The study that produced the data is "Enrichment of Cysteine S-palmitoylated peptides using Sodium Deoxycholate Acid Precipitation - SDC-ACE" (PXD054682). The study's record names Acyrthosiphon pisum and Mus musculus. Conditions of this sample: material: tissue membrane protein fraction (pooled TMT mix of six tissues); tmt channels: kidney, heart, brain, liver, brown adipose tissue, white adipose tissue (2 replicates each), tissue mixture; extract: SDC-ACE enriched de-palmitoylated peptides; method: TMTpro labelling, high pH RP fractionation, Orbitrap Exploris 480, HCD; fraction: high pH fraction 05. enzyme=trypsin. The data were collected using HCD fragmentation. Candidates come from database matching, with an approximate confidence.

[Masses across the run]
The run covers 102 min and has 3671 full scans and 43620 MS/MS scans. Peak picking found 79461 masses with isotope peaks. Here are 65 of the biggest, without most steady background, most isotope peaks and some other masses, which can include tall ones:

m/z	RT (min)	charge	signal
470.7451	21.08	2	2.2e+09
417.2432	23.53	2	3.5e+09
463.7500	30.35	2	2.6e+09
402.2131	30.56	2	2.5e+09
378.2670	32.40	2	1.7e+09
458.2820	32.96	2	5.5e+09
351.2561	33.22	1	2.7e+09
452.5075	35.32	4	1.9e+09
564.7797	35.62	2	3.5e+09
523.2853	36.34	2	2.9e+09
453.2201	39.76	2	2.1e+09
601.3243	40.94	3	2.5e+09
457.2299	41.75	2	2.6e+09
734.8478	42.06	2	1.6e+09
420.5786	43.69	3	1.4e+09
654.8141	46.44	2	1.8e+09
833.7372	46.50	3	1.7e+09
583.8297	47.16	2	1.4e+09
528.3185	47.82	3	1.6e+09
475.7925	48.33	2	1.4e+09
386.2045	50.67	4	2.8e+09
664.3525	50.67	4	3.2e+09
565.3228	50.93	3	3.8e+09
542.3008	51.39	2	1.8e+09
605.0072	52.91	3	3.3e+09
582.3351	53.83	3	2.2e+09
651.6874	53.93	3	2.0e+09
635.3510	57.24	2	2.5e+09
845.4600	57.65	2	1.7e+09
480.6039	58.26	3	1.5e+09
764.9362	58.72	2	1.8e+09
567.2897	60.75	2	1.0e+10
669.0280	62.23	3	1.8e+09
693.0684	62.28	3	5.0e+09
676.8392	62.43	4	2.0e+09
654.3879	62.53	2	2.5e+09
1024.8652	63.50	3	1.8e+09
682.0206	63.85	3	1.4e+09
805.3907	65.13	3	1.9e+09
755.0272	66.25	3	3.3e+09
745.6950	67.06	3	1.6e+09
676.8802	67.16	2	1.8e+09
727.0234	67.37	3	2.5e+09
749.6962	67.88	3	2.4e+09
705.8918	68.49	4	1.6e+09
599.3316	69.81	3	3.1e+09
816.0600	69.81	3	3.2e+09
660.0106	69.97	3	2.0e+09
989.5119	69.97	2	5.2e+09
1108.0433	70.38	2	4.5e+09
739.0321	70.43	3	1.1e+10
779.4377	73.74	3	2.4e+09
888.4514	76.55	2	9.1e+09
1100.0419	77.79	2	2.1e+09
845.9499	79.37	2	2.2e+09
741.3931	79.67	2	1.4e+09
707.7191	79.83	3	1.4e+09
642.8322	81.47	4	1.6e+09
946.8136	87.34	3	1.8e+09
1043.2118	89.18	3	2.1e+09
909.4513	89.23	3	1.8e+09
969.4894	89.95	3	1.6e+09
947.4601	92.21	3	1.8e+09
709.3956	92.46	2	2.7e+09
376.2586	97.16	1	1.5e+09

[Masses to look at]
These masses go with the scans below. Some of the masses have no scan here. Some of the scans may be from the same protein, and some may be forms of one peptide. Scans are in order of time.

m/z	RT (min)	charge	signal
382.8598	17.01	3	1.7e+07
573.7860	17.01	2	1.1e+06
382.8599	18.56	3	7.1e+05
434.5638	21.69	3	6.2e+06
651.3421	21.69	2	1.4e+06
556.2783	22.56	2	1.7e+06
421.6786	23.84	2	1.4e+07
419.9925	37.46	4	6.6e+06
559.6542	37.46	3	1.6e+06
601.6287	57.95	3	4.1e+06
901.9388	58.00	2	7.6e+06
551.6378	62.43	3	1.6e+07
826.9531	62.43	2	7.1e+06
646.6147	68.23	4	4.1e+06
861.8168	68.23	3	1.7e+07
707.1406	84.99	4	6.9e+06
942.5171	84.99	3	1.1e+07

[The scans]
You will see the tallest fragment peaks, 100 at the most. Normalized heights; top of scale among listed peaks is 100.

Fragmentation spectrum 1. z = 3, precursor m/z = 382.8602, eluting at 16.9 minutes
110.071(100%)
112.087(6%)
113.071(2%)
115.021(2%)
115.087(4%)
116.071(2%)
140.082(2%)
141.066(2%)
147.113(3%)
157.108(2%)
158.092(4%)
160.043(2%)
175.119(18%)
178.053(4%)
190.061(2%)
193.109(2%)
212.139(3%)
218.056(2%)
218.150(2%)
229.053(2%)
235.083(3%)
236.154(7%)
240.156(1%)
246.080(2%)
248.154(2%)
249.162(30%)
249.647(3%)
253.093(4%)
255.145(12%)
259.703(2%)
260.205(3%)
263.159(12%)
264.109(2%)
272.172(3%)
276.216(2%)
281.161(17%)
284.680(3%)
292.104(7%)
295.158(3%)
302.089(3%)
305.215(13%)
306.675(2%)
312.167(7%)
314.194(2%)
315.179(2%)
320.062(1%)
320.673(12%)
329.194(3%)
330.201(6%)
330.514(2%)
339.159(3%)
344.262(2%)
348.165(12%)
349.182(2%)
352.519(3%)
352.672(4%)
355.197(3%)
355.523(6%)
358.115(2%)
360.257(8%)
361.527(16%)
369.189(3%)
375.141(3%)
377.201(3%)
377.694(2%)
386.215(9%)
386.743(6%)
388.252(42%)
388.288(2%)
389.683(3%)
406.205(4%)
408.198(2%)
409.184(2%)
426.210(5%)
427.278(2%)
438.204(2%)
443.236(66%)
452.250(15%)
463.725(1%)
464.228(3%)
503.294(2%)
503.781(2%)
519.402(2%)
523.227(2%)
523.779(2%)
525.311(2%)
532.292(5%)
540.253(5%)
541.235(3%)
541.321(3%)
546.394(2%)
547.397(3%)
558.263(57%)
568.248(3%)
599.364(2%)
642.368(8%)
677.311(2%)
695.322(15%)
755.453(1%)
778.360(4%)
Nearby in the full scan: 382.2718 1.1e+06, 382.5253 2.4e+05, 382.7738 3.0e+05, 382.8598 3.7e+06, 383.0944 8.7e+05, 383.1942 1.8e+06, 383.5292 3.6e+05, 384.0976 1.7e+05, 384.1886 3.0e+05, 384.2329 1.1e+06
Sequences that fit: {"(tmtpro)-M(ox)HDGGGPR": "99%"}
Annotation:
- 110.07: H immonium
- 443.24: y5
- 558.26: y6
- 175.12: y1
- 361.53: parent-CH4SO+++
- 452.25: b1
- 695.32: y7
- 305.22: whole tag
- 255.15: y2-NH3
- 348.17: y7++
- 386.22: y4
- 312.17: y3-NH3
- 112.09: R-NH3 immonium
- 426.21: y5-NH3
- 540.25: y6-H2O
- 352.67: b3++
- 253.09: internal HD
- 158.09: y1-NH3
- 339.16: y7-H2O++
- 369.19: y4-NH3
- 272.17: y2
- 295.16: b2++
- 329.19: y3
- 541.24: y6-NH3
- 677.31: y7-H2O
- 525.31: b2-CH4SO
- 438.20: b6++
- 157.11: y1-H2O

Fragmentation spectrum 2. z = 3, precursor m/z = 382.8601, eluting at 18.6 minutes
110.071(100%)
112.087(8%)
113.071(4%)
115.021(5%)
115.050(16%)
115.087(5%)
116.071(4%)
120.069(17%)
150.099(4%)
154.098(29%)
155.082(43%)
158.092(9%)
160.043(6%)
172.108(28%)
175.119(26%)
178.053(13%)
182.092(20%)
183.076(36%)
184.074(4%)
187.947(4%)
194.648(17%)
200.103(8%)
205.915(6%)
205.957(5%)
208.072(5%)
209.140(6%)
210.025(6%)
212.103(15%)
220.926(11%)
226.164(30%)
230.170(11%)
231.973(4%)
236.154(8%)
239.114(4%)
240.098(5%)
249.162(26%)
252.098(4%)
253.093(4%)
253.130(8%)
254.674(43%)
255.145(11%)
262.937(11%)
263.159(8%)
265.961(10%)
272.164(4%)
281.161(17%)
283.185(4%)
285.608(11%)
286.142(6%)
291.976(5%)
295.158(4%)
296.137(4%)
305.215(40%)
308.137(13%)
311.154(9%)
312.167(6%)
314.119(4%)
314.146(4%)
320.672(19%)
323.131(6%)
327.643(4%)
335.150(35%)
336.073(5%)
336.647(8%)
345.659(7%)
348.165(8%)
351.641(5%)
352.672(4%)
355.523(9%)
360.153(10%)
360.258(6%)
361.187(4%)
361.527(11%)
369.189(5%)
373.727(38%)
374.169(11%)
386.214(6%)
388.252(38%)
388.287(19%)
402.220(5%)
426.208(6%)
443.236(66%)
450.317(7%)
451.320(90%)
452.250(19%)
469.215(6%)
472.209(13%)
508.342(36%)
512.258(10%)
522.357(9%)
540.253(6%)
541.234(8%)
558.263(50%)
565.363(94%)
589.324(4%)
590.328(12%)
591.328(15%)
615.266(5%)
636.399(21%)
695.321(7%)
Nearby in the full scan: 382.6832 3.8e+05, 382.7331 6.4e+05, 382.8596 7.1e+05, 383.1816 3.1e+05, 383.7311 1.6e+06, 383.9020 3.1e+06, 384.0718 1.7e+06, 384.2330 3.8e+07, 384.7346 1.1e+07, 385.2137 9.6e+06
The same precursor as scan 1, but 2 min later. The peaks in common include that scan's b2++, b3++, y1, y4, y5, y6, y7 and y7++.
Sequences that fit: {"(tmtpro)-M(ox)HDGGGPR": "98%"}
Annotation:
- 110.07: H immonium
- 443.24: y5
- 558.26: y6
- 305.22: whole tag
- 175.12: y1
- 452.25: b1
- 212.10: internal GGP
- 361.53: parent-CH4SO+++
- 255.15: y2-NH3
- 158.09: y1-NH3
- 348.17: y7++
- 112.09: R-NH3 immonium
- 541.23: y6-NH3
- 695.32: y7
- 386.21: y4
- 540.25: y6-H2O
- 312.17: y3-NH3
- 426.21: y5-NH3
- 369.19: y4-NH3
- 352.67: b3++
- 295.16: b2++

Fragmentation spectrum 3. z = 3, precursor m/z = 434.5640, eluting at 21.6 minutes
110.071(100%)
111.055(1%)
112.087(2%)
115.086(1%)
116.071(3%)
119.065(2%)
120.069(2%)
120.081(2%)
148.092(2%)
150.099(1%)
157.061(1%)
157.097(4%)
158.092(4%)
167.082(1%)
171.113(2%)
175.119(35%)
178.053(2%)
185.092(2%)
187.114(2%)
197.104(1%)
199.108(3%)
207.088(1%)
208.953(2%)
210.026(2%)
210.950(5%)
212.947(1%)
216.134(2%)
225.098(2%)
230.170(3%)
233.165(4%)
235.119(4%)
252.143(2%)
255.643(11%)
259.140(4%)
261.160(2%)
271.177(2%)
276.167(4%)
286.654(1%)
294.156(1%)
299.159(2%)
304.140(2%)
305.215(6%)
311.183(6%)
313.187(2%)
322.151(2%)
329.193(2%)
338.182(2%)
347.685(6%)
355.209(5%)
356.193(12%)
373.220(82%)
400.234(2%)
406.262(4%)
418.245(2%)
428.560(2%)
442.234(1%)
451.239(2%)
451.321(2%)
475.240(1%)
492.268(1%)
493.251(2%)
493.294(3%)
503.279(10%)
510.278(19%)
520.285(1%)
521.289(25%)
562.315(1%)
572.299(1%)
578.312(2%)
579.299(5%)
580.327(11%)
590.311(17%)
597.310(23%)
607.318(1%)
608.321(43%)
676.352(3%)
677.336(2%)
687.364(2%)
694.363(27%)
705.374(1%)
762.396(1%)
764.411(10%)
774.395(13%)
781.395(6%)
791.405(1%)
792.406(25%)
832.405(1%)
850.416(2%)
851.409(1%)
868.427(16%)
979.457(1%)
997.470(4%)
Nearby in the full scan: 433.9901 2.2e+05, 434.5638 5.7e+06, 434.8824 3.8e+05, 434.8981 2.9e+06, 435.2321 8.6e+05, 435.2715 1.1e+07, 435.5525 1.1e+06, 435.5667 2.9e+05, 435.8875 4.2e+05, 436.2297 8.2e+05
Sequences that fit: {"(tmtpro)-ESSPSHPTR": "99%"}
Annotation:
- 110.07: H immonium
- 373.22: y3
- 608.32: b3
- 175.12: y1
- 694.36: y6
- 792.41: b5
- 521.29: b2
- 597.31: y5
- 510.28: y4
- 590.31: b3-H2O
- 868.43: y8
- 774.40: b5-H2O
- 356.19: y3-NH3
- 580.33: a3
- 255.64: y4++
- 764.41: a5
- 503.28: b2-H2O
- 781.40: y7
- 347.69: y6++
- 305.22: whole tag
- 355.21: y3-H2O
- 579.30: y5-H2O
- 259.14: y2-NH3
- 276.17: y2
- 406.26: a1
- 158.09: y1-NH3
- 157.10: internal SP-CO
- 235.12: internal HP
- 493.29: a2
- 676.35: y6-H2O
- 199.11: internal PT
- 304.14: internal PSH-H2O
- 225.10: internal SH
- 171.11: internal PT-CO
- 850.42: y8-H2O
- 187.11: y3++
- 185.09: internal SP
- 112.09: R-NH3 immonium
- 322.15: internal PSH
- 687.36: b4-H2O
- 677.34: y6-NH3
- 299.16: y5++
- 493.25: y4-NH3
- 428.56: parent-H2O+++
- 207.09: internal SH-H2O
- 492.27: y4-H2O
- 705.37: b4
- 197.10: internal SH-CO
- 167.08: internal SP-H2O
- 851.41: y8-NH3

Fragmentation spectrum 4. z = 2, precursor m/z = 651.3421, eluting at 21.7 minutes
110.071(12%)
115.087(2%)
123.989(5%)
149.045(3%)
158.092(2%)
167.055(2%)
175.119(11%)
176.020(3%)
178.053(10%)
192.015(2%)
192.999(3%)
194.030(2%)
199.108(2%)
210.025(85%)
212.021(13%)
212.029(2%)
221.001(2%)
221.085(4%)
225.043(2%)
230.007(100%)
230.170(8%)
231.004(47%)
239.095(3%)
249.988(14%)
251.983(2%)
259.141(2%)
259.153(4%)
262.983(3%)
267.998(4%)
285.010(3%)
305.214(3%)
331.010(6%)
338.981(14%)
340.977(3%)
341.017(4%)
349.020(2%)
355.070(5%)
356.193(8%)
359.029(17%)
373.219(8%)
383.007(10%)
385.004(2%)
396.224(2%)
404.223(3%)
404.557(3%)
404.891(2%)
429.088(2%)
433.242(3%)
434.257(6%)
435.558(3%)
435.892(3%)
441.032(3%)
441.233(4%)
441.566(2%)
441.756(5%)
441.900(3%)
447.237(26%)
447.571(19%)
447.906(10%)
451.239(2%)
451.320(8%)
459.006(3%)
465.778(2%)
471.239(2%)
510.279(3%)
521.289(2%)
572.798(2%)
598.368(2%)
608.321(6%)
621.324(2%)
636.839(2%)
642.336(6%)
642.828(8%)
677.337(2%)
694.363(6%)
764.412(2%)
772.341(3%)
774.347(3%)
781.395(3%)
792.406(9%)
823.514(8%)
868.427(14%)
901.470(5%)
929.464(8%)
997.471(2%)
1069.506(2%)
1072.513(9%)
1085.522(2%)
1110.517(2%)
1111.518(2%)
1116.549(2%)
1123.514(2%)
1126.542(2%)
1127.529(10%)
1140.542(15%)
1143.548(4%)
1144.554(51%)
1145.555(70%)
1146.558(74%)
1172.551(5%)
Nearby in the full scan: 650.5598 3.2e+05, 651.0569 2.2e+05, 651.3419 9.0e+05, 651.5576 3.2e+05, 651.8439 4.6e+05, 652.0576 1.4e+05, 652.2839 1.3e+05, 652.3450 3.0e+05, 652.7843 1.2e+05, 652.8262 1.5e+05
The same neutral mass as scan 3, at another charge and at about the same time. The peaks in common include scan 3's b3, b5, y1, y3, y4, y6, y7 and y8.
Sequences that fit: {"(tmtpro)-ESSPSHPTR": "90%"}
Annotation:
- 868.43: y8
- 110.07: H immonium
- 175.12: y1
- 792.41: b5
- 929.46: b6
- 373.22: y3
- 356.19: y3-NH3
- 642.83: parent-NH3++
- 608.32: b3
- 434.26: b1
- 694.36: y6
- 642.34: parent-H2O++
- 901.47: a6
- 510.28: y4
- 305.21: whole tag
- 781.40: y7
- 764.41: a5
- 521.29: b2
- 677.34: y6-NH3
- 158.09: y1-NH3
- 259.14: y2-NH3

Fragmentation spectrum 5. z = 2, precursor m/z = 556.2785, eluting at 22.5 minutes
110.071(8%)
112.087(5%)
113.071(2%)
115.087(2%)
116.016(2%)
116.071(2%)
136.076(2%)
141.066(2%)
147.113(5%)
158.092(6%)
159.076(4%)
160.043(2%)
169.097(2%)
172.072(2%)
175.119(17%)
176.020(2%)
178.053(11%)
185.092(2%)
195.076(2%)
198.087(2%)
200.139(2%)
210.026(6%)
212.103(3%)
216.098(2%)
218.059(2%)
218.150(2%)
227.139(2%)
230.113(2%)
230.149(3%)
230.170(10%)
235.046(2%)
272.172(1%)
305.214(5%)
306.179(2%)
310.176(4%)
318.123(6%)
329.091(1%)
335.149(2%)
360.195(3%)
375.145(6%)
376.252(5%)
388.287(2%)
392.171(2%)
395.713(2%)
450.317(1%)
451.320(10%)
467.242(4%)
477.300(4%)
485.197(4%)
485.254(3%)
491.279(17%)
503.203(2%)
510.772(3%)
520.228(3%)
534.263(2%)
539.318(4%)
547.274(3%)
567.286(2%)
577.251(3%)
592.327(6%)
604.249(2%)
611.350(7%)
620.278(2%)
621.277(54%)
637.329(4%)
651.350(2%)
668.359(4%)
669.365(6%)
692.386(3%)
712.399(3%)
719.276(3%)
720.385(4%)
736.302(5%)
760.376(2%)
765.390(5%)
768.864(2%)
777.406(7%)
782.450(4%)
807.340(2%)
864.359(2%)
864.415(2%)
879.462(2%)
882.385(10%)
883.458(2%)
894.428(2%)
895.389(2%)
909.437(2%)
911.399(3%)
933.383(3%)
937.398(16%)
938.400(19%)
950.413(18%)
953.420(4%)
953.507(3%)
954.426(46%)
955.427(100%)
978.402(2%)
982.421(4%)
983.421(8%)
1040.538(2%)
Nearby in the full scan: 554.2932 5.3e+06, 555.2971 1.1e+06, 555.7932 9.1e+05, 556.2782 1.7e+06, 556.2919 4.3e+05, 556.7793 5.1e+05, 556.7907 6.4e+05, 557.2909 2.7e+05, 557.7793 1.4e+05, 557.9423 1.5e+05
Sequences that fit: {"(tmtpro)-ADTQGC(cam)R": "99%"}
Annotation:
- 621.28: y5
- 491.28: b2
- 175.12: y1
- 777.41: b5
- 375.15: y3-NH3
- 158.09: y1-NH3
- 592.33: b3
- 318.12: y2-NH3
- 736.30: y6
- 112.09: R-NH3 immonium
- 305.21: whole tag
- 376.25: b1
- 720.39: b4
- 719.28: y6-NH3
- 692.39: a4
- 547.27: parent-H2O++
- 520.23: y4
- 335.15: y2
- 604.25: y5-NH3
- 760.38: b5-NH3
- 392.17: y3
- 503.20: y4-NH3

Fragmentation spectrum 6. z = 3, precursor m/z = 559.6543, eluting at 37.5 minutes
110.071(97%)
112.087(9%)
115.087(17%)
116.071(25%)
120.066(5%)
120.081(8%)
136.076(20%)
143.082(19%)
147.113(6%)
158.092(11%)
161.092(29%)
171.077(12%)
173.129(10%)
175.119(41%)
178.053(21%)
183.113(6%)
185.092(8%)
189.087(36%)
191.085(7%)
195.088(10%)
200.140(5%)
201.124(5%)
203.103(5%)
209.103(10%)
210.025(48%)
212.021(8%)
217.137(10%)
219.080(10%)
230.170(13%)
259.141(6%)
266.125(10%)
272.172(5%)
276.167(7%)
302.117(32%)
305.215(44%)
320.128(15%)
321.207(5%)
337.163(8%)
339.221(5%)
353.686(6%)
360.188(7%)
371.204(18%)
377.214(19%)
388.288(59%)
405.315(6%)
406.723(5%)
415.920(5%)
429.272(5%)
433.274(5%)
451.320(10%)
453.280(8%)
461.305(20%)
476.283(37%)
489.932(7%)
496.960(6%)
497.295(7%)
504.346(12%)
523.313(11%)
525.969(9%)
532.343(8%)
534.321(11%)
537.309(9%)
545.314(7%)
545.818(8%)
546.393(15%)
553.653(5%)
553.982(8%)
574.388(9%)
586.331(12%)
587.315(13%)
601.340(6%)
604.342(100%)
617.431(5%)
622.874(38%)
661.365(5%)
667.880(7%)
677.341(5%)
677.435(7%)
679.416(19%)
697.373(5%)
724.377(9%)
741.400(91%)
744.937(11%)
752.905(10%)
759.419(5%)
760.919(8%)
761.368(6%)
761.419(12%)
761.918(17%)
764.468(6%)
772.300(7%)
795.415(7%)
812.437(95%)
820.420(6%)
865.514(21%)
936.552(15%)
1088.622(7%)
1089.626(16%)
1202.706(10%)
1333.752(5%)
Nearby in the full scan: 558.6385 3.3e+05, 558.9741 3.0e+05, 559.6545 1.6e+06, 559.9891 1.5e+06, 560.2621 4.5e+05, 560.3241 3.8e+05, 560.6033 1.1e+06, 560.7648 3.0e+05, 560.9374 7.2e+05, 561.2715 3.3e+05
Sequences that fit: {"TSMLK(tmtpro)AHQVTTR": "99%"}
Annotation:
- 604.34: y5
- 110.07: H immonium
- 812.44: y7
- 741.40: y6
- 305.22: whole tag
- 175.12: y1
- 622.87: y8++
- 476.28: y4
- 189.09: b2
- 302.12: b3-H2O
- 161.09: a2
- 865.51: b5
- 377.21: y3
- 679.42: y9++
- 371.20: y6++
- 936.55: b6
- 320.13: b3
- 546.39: internal LK(tmtpro)
- 587.32: y5-NH3
- 504.35: internal K(tmtpro)A
- 586.33: y5-H2O
- 171.08: b2-H2O
- 744.94: y10++
- 158.09: y1-NH3
- 173.13: internal VT-CO
- 209.10: internal AH
- 266.13: internal HQ
- 219.08: internal SM
- 537.31: b7++
- 525.97: y11+++
- 724.38: y6-NH3
- 112.09: R-NH3 immonium
- 553.98: parent-NH3+++
- 453.28: y9+++
- 337.16: internal AHQ
- 185.09: internal TT-H2O
- 677.44: internal MLK(tmtpro)
- 276.17: y2
- 795.42: y7-NH3
- 191.09: internal SM-CO
- 360.19: y3-NH3
- 497.30: y10+++ 13C
- 601.34: b8++
- 764.47: internal SMLK(tmtpro)
- 259.14: y2-NH3
- 496.96: y10+++
- 183.11: internal VT-H2O
- 203.10: internal TT
- 406.72: y7++
- 553.65: parent-H2O+++
- 617.43: internal LK(tmtpro)A
- 201.12: internal VT

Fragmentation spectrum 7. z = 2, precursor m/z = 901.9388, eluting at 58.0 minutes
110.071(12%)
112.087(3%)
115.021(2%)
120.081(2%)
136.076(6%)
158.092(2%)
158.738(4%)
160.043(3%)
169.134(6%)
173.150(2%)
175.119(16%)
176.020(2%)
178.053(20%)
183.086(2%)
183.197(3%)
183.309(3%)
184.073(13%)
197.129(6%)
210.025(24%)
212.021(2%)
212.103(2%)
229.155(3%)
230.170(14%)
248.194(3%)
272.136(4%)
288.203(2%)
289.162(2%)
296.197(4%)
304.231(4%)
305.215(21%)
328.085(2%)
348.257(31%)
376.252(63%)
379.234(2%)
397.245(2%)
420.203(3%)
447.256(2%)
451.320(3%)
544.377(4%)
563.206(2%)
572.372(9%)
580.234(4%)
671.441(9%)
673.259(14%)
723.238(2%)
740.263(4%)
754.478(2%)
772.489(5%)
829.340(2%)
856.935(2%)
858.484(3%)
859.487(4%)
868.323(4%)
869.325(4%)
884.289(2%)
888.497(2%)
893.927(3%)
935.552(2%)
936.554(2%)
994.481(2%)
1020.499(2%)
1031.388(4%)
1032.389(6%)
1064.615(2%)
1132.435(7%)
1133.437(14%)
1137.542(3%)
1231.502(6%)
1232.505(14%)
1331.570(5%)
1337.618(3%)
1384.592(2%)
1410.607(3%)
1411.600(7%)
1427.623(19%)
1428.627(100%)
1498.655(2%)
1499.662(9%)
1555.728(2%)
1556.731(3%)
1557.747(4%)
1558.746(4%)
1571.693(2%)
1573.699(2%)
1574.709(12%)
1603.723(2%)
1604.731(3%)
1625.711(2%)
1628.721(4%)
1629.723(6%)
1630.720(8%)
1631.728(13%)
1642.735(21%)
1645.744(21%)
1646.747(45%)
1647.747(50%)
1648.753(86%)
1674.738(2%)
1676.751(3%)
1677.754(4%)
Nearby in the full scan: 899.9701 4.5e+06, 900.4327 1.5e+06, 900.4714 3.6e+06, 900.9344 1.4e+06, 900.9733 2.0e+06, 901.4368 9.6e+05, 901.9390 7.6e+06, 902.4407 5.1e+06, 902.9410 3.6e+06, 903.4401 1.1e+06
Sequences that fit: {"(tmtpro)-APVVTYQC(cam)C(cam)MNR": "99%"}
Annotation:
- 376.25: b1
- 348.26: a1
- 305.22: whole tag
- 1427.62: y11
- 175.12: y1
- 572.37: b3
- 671.44: b4
- 1132.44: y8
- 1231.50: y9
- 136.08: Y immonium
- 772.49: b5
- 544.38: a3
- 272.14: y2-NH3
- 580.23: y4
- 296.20: internal PVV
- 740.26: y5
- 1031.39: y7
- 868.32: y6
- 1410.61: y11-NH3
- 420.20: y3
- 112.09: R-NH3 immonium
- 158.09: y1-NH3
- 754.48: b5-H2O
- 289.16: y2
- 397.25: internal PVVT
- 936.55: b6 13C
- 563.21: y4-NH3
- 935.55: b6
- 723.24: y5-NH3

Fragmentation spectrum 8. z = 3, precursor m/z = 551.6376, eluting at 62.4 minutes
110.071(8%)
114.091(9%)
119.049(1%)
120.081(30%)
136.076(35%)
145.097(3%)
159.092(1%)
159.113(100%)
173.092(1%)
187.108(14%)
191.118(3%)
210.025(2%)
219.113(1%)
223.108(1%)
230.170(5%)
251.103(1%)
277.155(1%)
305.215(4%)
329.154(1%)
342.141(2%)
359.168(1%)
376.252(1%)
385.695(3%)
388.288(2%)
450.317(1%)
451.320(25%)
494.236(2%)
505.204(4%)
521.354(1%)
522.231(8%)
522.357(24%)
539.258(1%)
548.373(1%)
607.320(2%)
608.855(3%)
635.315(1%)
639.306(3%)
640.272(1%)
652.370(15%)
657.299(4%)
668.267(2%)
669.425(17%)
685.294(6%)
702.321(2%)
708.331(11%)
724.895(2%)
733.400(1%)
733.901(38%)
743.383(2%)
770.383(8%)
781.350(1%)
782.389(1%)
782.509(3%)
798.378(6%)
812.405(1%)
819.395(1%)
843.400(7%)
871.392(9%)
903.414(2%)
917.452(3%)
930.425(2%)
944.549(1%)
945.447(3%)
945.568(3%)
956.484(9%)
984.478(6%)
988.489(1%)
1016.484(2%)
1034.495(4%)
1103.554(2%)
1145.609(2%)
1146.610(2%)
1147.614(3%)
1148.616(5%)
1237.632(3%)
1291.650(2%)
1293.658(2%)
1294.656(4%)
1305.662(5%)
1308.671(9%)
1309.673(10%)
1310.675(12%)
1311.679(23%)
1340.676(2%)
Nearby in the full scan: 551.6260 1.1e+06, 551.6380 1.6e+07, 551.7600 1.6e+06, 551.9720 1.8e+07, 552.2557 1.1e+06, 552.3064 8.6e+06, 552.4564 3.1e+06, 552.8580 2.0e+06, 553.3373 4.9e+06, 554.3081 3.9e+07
Sequences that fit: {"SVYSDRYIFAK(tmtpro)": "99%"}
Annotation:
- 159.11: a2
- 733.90: y9++
- 136.08: Y immonium
- 120.08: F immonium
- 451.32: y1
- 522.36: y2
- 669.43: y3
- 652.37: y8++
- 187.11: b2
- 708.33: b6
- 871.39: b7
- 956.48: a8
- 522.23: internal YSDR
- 843.40: a7
- 984.48: b8
- 305.22: whole tag
- 782.51: y4
- 191.12: internal FA-CO
- 945.57: y5
- 608.86: y7++
- 724.90: y9-H2O++
- 359.17: internal SDR
- 219.11: internal FA
- 251.10: internal YS
- 223.11: internal YS-CO
- 277.16: internal YI

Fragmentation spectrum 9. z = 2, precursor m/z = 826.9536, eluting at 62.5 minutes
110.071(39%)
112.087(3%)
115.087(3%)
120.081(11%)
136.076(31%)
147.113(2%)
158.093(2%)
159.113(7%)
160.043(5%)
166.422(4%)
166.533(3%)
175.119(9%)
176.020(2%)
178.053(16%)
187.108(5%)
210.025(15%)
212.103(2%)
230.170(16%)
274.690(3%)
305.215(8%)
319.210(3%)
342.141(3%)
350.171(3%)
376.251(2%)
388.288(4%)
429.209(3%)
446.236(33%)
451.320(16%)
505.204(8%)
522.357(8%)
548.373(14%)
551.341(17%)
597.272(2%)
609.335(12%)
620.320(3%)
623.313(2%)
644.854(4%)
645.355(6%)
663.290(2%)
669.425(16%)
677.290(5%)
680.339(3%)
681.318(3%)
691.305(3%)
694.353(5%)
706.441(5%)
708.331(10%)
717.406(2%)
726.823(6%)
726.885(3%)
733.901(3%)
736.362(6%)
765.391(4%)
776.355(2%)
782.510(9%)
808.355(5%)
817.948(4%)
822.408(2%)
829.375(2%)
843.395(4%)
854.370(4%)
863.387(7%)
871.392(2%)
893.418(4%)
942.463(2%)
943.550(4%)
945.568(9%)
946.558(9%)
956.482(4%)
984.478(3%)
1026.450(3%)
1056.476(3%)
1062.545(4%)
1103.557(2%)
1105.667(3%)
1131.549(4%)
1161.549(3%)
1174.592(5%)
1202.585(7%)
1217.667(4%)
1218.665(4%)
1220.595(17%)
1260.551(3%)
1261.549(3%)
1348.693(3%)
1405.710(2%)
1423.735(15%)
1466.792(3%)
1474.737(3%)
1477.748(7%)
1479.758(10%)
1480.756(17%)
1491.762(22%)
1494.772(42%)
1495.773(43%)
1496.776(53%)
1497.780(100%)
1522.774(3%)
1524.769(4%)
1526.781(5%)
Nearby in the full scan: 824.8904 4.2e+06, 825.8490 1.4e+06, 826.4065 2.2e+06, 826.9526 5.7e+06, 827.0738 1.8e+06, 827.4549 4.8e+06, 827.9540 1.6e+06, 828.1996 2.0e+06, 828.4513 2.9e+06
The same neutral mass as scan 8, in a different charge state and at about the same time. The peaks in common include that scan's b7, b8, y1, y2, y3, y4, y5 and y9++.
Sequences that fit: {"SVYSDRYIFAK(tmtpro)": "99%"}
Annotation:
- 136.08: Y immonium
- 551.34: y6++
- 451.32: y1
- 669.43: y3
- 120.08: F immonium
- 708.33: b6
- 945.57: y5
- 782.51: y4
- 305.22: whole tag
- 522.36: y2
- 1202.59: b10
- 159.11: a2
- 1174.59: a10
- 187.11: b2
- 843.40: a7
- 956.48: a8
- 1131.55: b9
- 854.37: b7-NH3
- 817.95: parent-H2O++
- 691.31: b6-NH3
- 680.34: a6
- 350.17: b3
- 733.90: y9++
- 984.48: b8
- 112.09: R-NH3 immonium
- 1466.79: y9
- 1103.56: a9
- 871.39: b7

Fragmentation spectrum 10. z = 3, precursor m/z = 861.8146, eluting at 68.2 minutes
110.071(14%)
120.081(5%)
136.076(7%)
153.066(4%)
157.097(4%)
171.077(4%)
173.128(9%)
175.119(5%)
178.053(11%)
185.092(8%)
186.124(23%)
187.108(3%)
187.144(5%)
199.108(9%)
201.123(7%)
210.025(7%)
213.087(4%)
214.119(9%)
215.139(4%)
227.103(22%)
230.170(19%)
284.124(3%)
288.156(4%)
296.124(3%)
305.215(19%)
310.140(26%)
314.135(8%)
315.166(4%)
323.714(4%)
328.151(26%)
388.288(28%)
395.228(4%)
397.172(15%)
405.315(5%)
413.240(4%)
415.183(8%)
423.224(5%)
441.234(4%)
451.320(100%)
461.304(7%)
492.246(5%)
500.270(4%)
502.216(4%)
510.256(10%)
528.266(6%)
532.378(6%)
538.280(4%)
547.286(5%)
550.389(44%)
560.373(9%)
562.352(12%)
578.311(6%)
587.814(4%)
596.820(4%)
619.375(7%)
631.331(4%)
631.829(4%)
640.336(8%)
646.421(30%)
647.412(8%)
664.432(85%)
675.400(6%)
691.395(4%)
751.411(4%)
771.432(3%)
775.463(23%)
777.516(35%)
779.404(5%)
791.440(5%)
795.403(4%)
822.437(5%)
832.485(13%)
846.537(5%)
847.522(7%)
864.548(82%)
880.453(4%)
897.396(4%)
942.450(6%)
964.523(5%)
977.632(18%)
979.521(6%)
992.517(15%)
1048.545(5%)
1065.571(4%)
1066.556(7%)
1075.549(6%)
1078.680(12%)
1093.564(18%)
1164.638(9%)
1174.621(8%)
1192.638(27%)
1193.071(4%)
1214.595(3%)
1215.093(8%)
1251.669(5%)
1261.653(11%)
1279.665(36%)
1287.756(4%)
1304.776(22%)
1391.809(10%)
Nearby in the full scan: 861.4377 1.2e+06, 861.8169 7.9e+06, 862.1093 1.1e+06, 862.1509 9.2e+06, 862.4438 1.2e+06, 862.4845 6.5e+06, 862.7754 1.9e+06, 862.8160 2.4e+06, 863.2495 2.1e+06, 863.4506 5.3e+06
Sequences that fit: {"NVK(tmtpro)EGC(cam)TVSPETISLNVK(tmtpro)": "99%"}
Annotation:
- 451.32: y1
- 664.43: y3
- 864.55: y5
- 550.39: y2
- 1279.67: b9
- 777.52: y4
- 646.42: b3
- 1192.64: b8
- 310.14: internal PET-H2O
- 328.15: internal PET
- 775.46: b4
- 186.12: a2
- 1304.78: y9
- 227.10: internal PE
- 305.22: whole tag
- 1093.56: b7
- 977.63: y6
- 992.52: b6
- 832.49: b5
- 1078.68: y7
- 562.35: internal K(tmtpro)E
- 1261.65: b9-H2O
- 1391.81: y10
- 214.12: b2
- 199.11: internal PE-CO
- 1164.64: a8
- 173.13: internal TV-CO
- 415.18: internal SPET
- 1174.62: b8-H2O
- 640.34: b9++
- 185.09: internal SP
- 314.14: internal SPE
- 201.12: internal TV
- 619.38: internal K(tmtpro)EG
- 847.52: y5-NH3
- 528.27: internal PETIS
- 532.38: y2-H2O
- 1075.55: b7-H2O
- 779.40: internal K(tmtpro)EGC(cam)
- 964.52: a6
- 846.54: y5-H2O
- 547.29: b7++
- 1251.67: a9
- 187.14: internal TI-CO
- 631.83: b9-NH3++
- 441.23: internal PETI
- 1065.57: a7
- 1287.76: y9-NH3
- 157.10: internal SP-CO
- 538.28: b7-H2O++
- 315.17: internal SLN
- 587.81: b8-H2O++
- 631.33: b9-H2O++
- 288.16: internal TVS
- 596.82: b8++
- 215.14: internal TI
- 323.71: b3++
- 187.11: internal VS
- 296.12: internal SPE-H2O

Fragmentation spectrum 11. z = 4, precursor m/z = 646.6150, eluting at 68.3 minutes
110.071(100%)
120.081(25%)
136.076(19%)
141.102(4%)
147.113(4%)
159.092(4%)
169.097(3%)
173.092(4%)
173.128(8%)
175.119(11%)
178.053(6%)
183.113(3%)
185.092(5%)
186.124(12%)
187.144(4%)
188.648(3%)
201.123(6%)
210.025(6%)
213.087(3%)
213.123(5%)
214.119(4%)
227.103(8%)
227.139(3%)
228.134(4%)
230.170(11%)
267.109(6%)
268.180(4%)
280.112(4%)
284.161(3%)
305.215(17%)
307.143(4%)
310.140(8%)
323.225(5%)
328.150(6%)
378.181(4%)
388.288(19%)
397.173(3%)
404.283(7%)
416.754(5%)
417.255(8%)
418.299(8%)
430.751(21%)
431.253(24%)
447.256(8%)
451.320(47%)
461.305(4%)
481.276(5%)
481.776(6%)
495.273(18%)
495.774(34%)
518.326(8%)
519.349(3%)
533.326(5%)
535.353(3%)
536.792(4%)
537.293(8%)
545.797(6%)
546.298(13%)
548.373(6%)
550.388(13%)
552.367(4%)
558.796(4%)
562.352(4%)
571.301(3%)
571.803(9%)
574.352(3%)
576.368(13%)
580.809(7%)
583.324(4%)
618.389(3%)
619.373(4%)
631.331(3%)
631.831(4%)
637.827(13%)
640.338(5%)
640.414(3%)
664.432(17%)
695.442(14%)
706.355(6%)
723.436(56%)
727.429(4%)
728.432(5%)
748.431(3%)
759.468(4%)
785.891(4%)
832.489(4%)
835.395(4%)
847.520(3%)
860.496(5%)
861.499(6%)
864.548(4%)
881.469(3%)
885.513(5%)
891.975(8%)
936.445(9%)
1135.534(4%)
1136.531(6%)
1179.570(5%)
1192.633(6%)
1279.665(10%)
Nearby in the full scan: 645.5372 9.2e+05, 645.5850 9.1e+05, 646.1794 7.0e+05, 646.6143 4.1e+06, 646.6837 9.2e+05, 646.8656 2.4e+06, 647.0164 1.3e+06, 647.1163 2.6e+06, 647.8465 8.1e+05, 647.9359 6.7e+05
Same neutral mass as scan 10, in a different charge state and at about the same time. The peaks in common include that scan's b5, b8, b9, b9++, y1, y2, y3 and y5.
Sequences that fit: {"NVK(tmtpro)EGC(cam)TVSPETISLNVK(tmtpro)": "90%"}
Annotation:
- 451.32: y1
- 305.22: whole tag
- 664.43: y3
- 550.39: y2
- 186.12: a2
- 1279.67: b9
- 1192.63: b8
- 640.34: b9++
- 631.83: b9-H2O++ 13C
- 832.49: b5
- 864.55: y5
- 214.12: b2
- 847.52: y5-NH3
- 631.33: b9-H2O++

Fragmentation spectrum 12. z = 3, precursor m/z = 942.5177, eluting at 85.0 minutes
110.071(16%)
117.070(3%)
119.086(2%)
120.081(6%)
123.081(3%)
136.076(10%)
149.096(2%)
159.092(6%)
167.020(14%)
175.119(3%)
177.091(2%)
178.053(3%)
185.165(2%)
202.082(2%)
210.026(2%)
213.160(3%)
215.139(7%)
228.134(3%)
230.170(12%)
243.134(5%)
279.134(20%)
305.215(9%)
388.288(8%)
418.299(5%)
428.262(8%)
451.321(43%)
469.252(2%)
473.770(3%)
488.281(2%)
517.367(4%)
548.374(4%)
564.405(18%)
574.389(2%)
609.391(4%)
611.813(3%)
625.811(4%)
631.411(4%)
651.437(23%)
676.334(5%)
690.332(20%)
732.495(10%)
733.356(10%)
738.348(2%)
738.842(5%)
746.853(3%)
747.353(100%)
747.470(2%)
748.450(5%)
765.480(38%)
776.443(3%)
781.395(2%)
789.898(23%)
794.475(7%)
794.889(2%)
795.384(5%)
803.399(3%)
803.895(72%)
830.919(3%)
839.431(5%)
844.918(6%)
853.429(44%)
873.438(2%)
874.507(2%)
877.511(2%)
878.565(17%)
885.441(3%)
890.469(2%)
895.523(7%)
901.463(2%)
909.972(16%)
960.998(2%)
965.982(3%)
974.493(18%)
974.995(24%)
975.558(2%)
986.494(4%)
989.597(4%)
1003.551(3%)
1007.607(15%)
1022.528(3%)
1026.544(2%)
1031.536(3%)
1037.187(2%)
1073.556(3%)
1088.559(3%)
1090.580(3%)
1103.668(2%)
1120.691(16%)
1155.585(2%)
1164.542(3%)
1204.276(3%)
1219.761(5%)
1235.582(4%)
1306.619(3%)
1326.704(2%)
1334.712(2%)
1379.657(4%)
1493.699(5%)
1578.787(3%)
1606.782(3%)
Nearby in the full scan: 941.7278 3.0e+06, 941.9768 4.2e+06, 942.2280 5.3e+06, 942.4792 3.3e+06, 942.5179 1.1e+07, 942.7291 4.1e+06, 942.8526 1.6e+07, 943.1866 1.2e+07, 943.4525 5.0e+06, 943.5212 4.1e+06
Sequences that fit: {"(tmtpro)-GREENISC(cam)ENLVLEINSLK(tmtpro)": "99%"}
Annotation:
- 747.35: b10++
- 803.90: b11++
- 853.43: b12++
- 451.32: y1
- 765.48: y4
- 975.00: b14++ 13C
- 651.44: y3
- 690.33: b9++
- 564.41: y2
- 974.49: b14++
- 878.57: y5
- 1120.69: y7
- 909.97: b13++
- 1007.61: y6
- 305.22: whole tag
- 215.14: internal LE-CO
- 844.92: b12-NH3++
- 243.13: internal LE
- 795.38: b11-NH3++
- 748.45: y4-NH3
- 1493.70: b10
- 738.84: b10-NH3++
- 1219.76: y8
- 989.60: y6-H2O
- 625.81: b8++
- 1379.66: b9
- 1003.55: b6
- 1578.79: a11
- 965.98: b14-NH3++
- 1022.53: b15-NH3++
- 1073.56: b7-NH3
- 228.13: internal NI
- 1606.78: b11
- 213.16: internal LV
- 1090.58: b7
- 738.35: b10-H2O++
- 747.47: y4-H2O
- 202.08: internal NS
- 185.17: internal LV-CO
- 975.56: a6
- 890.47: b5
- 873.44: b5-NH3
- 794.89: b11-H2O++
- 1103.67: y7-NH3
- 901.46: b13-NH3++

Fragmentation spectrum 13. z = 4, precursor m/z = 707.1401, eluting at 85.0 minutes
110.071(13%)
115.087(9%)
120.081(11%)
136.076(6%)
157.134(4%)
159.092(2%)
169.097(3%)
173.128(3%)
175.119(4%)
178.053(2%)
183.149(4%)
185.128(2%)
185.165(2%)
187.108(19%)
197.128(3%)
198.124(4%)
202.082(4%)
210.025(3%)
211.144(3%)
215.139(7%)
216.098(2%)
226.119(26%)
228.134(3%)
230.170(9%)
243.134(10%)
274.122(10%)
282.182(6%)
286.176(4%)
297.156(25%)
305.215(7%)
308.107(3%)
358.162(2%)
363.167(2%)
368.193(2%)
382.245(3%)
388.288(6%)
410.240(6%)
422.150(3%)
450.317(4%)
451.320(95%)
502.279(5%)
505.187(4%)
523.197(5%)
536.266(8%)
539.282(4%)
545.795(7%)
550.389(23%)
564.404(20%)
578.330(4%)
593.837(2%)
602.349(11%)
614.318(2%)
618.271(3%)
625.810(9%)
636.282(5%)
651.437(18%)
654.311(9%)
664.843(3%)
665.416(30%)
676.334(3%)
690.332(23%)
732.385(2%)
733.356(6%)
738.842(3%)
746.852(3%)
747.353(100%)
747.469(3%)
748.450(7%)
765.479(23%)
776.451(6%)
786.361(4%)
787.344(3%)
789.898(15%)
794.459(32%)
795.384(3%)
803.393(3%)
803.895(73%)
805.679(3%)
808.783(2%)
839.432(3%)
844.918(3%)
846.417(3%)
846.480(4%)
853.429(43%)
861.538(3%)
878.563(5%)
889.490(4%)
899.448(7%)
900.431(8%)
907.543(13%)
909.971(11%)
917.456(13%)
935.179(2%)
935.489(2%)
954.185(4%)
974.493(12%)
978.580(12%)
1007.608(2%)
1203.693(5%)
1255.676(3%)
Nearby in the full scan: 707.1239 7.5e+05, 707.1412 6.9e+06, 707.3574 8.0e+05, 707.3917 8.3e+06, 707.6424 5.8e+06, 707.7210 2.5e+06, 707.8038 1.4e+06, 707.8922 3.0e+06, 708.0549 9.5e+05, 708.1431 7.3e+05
The same neutral mass as scan 12, in a different charge state and at about the same time. The peaks in common include scan 12's b13++, b14++, y1, y2, y3, y4, y5 and y6.
Sequences that fit: {"(tmtpro)-GREENISC(cam)ENLVLEINSLK(tmtpro)": "99%"}
Annotation:
- 747.35: b10++
- 451.32: y1
- 803.90: b11++
- 853.43: b12++
- 765.48: y4
- 690.33: b9++
- 564.40: y2
- 651.44: y3
- 974.49: b14++
- 909.97: b13++
- 243.13: internal LE
- 625.81: b8++
- 215.14: internal LE-CO
- 748.45: y4-NH3
- 545.80: b7++
- 305.22: whole tag
- 878.56: y5
- 502.28: b6++
- 202.08: internal NS
- 747.47: y4-H2O
- 844.92: b12-NH3++
- 861.54: y5-NH3
- 228.13: internal NI
- 795.38: b11-NH3++
- 738.84: b10-NH3++
- 1007.61: y6

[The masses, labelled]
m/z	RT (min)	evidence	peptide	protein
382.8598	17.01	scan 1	(tmtpro)-M(ox)HDGGGPR	Dguok
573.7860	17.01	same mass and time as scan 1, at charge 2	(tmtpro)-M(ox)HDGGGPR	Dguok
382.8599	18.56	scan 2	(tmtpro)-M(ox)HDGGGPR	Dguok
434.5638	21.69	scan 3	(tmtpro)-ESSPSHPTR	Eif2b5
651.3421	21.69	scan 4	(tmtpro)-ESSPSHPTR	Eif2b5
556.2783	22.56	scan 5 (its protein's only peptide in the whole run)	(tmtpro)-ADTQGC(cam)R	Irs1 (rests on one peptide)
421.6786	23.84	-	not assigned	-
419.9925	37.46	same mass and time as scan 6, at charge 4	TSMLK(tmtpro)AHQVTTR	Opa1
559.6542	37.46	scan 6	TSMLK(tmtpro)AHQVTTR	Opa1
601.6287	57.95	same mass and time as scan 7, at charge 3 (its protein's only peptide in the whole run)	(tmtpro)-APVVTYQC(cam)C(cam)MNR	Tcaf2 (rests on one peptide)
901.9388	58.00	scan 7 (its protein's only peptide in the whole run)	(tmtpro)-APVVTYQC(cam)C(cam)MNR	Tcaf2 (rests on one peptide)
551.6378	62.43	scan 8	SVYSDRYIFAK(tmtpro)	Dguok
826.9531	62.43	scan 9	SVYSDRYIFAK(tmtpro)	Dguok
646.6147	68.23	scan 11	NVK(tmtpro)EGC(cam)TVSPETISLNVK(tmtpro)	Opa1
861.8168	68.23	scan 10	NVK(tmtpro)EGC(cam)TVSPETISLNVK(tmtpro)	Opa1
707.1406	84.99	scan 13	(tmtpro)-GREENISC(cam)ENLVLEINSLK(tmtpro)	Eif2b5
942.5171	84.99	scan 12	(tmtpro)-GREENISC(cam)ENLVLEINSLK(tmtpro)	Eif2b5

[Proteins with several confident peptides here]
- Scans 1, 2, 8 and 9: 2 peptides of Deoxyguanosine kinase, mitochondrial (Dguok, Q9QX60). These scans cover residues 32-39 and 143-153 of its 277 residues.
- Scans 3, 4, 12 and 13: 2 peptides of Translation initiation factor eIF2B subunit epsilon (Eif2b5, Q8CHW4). These scans cover residues 183-191 and 560-578 of its 717 residues.
- Scans 6, 10 and 11: 2 peptides of Dynamin-like GTPase OPA1, mitochondrial (Opa1, P58281). These scans cover residues 370-387 and 531-542 of its 960 residues.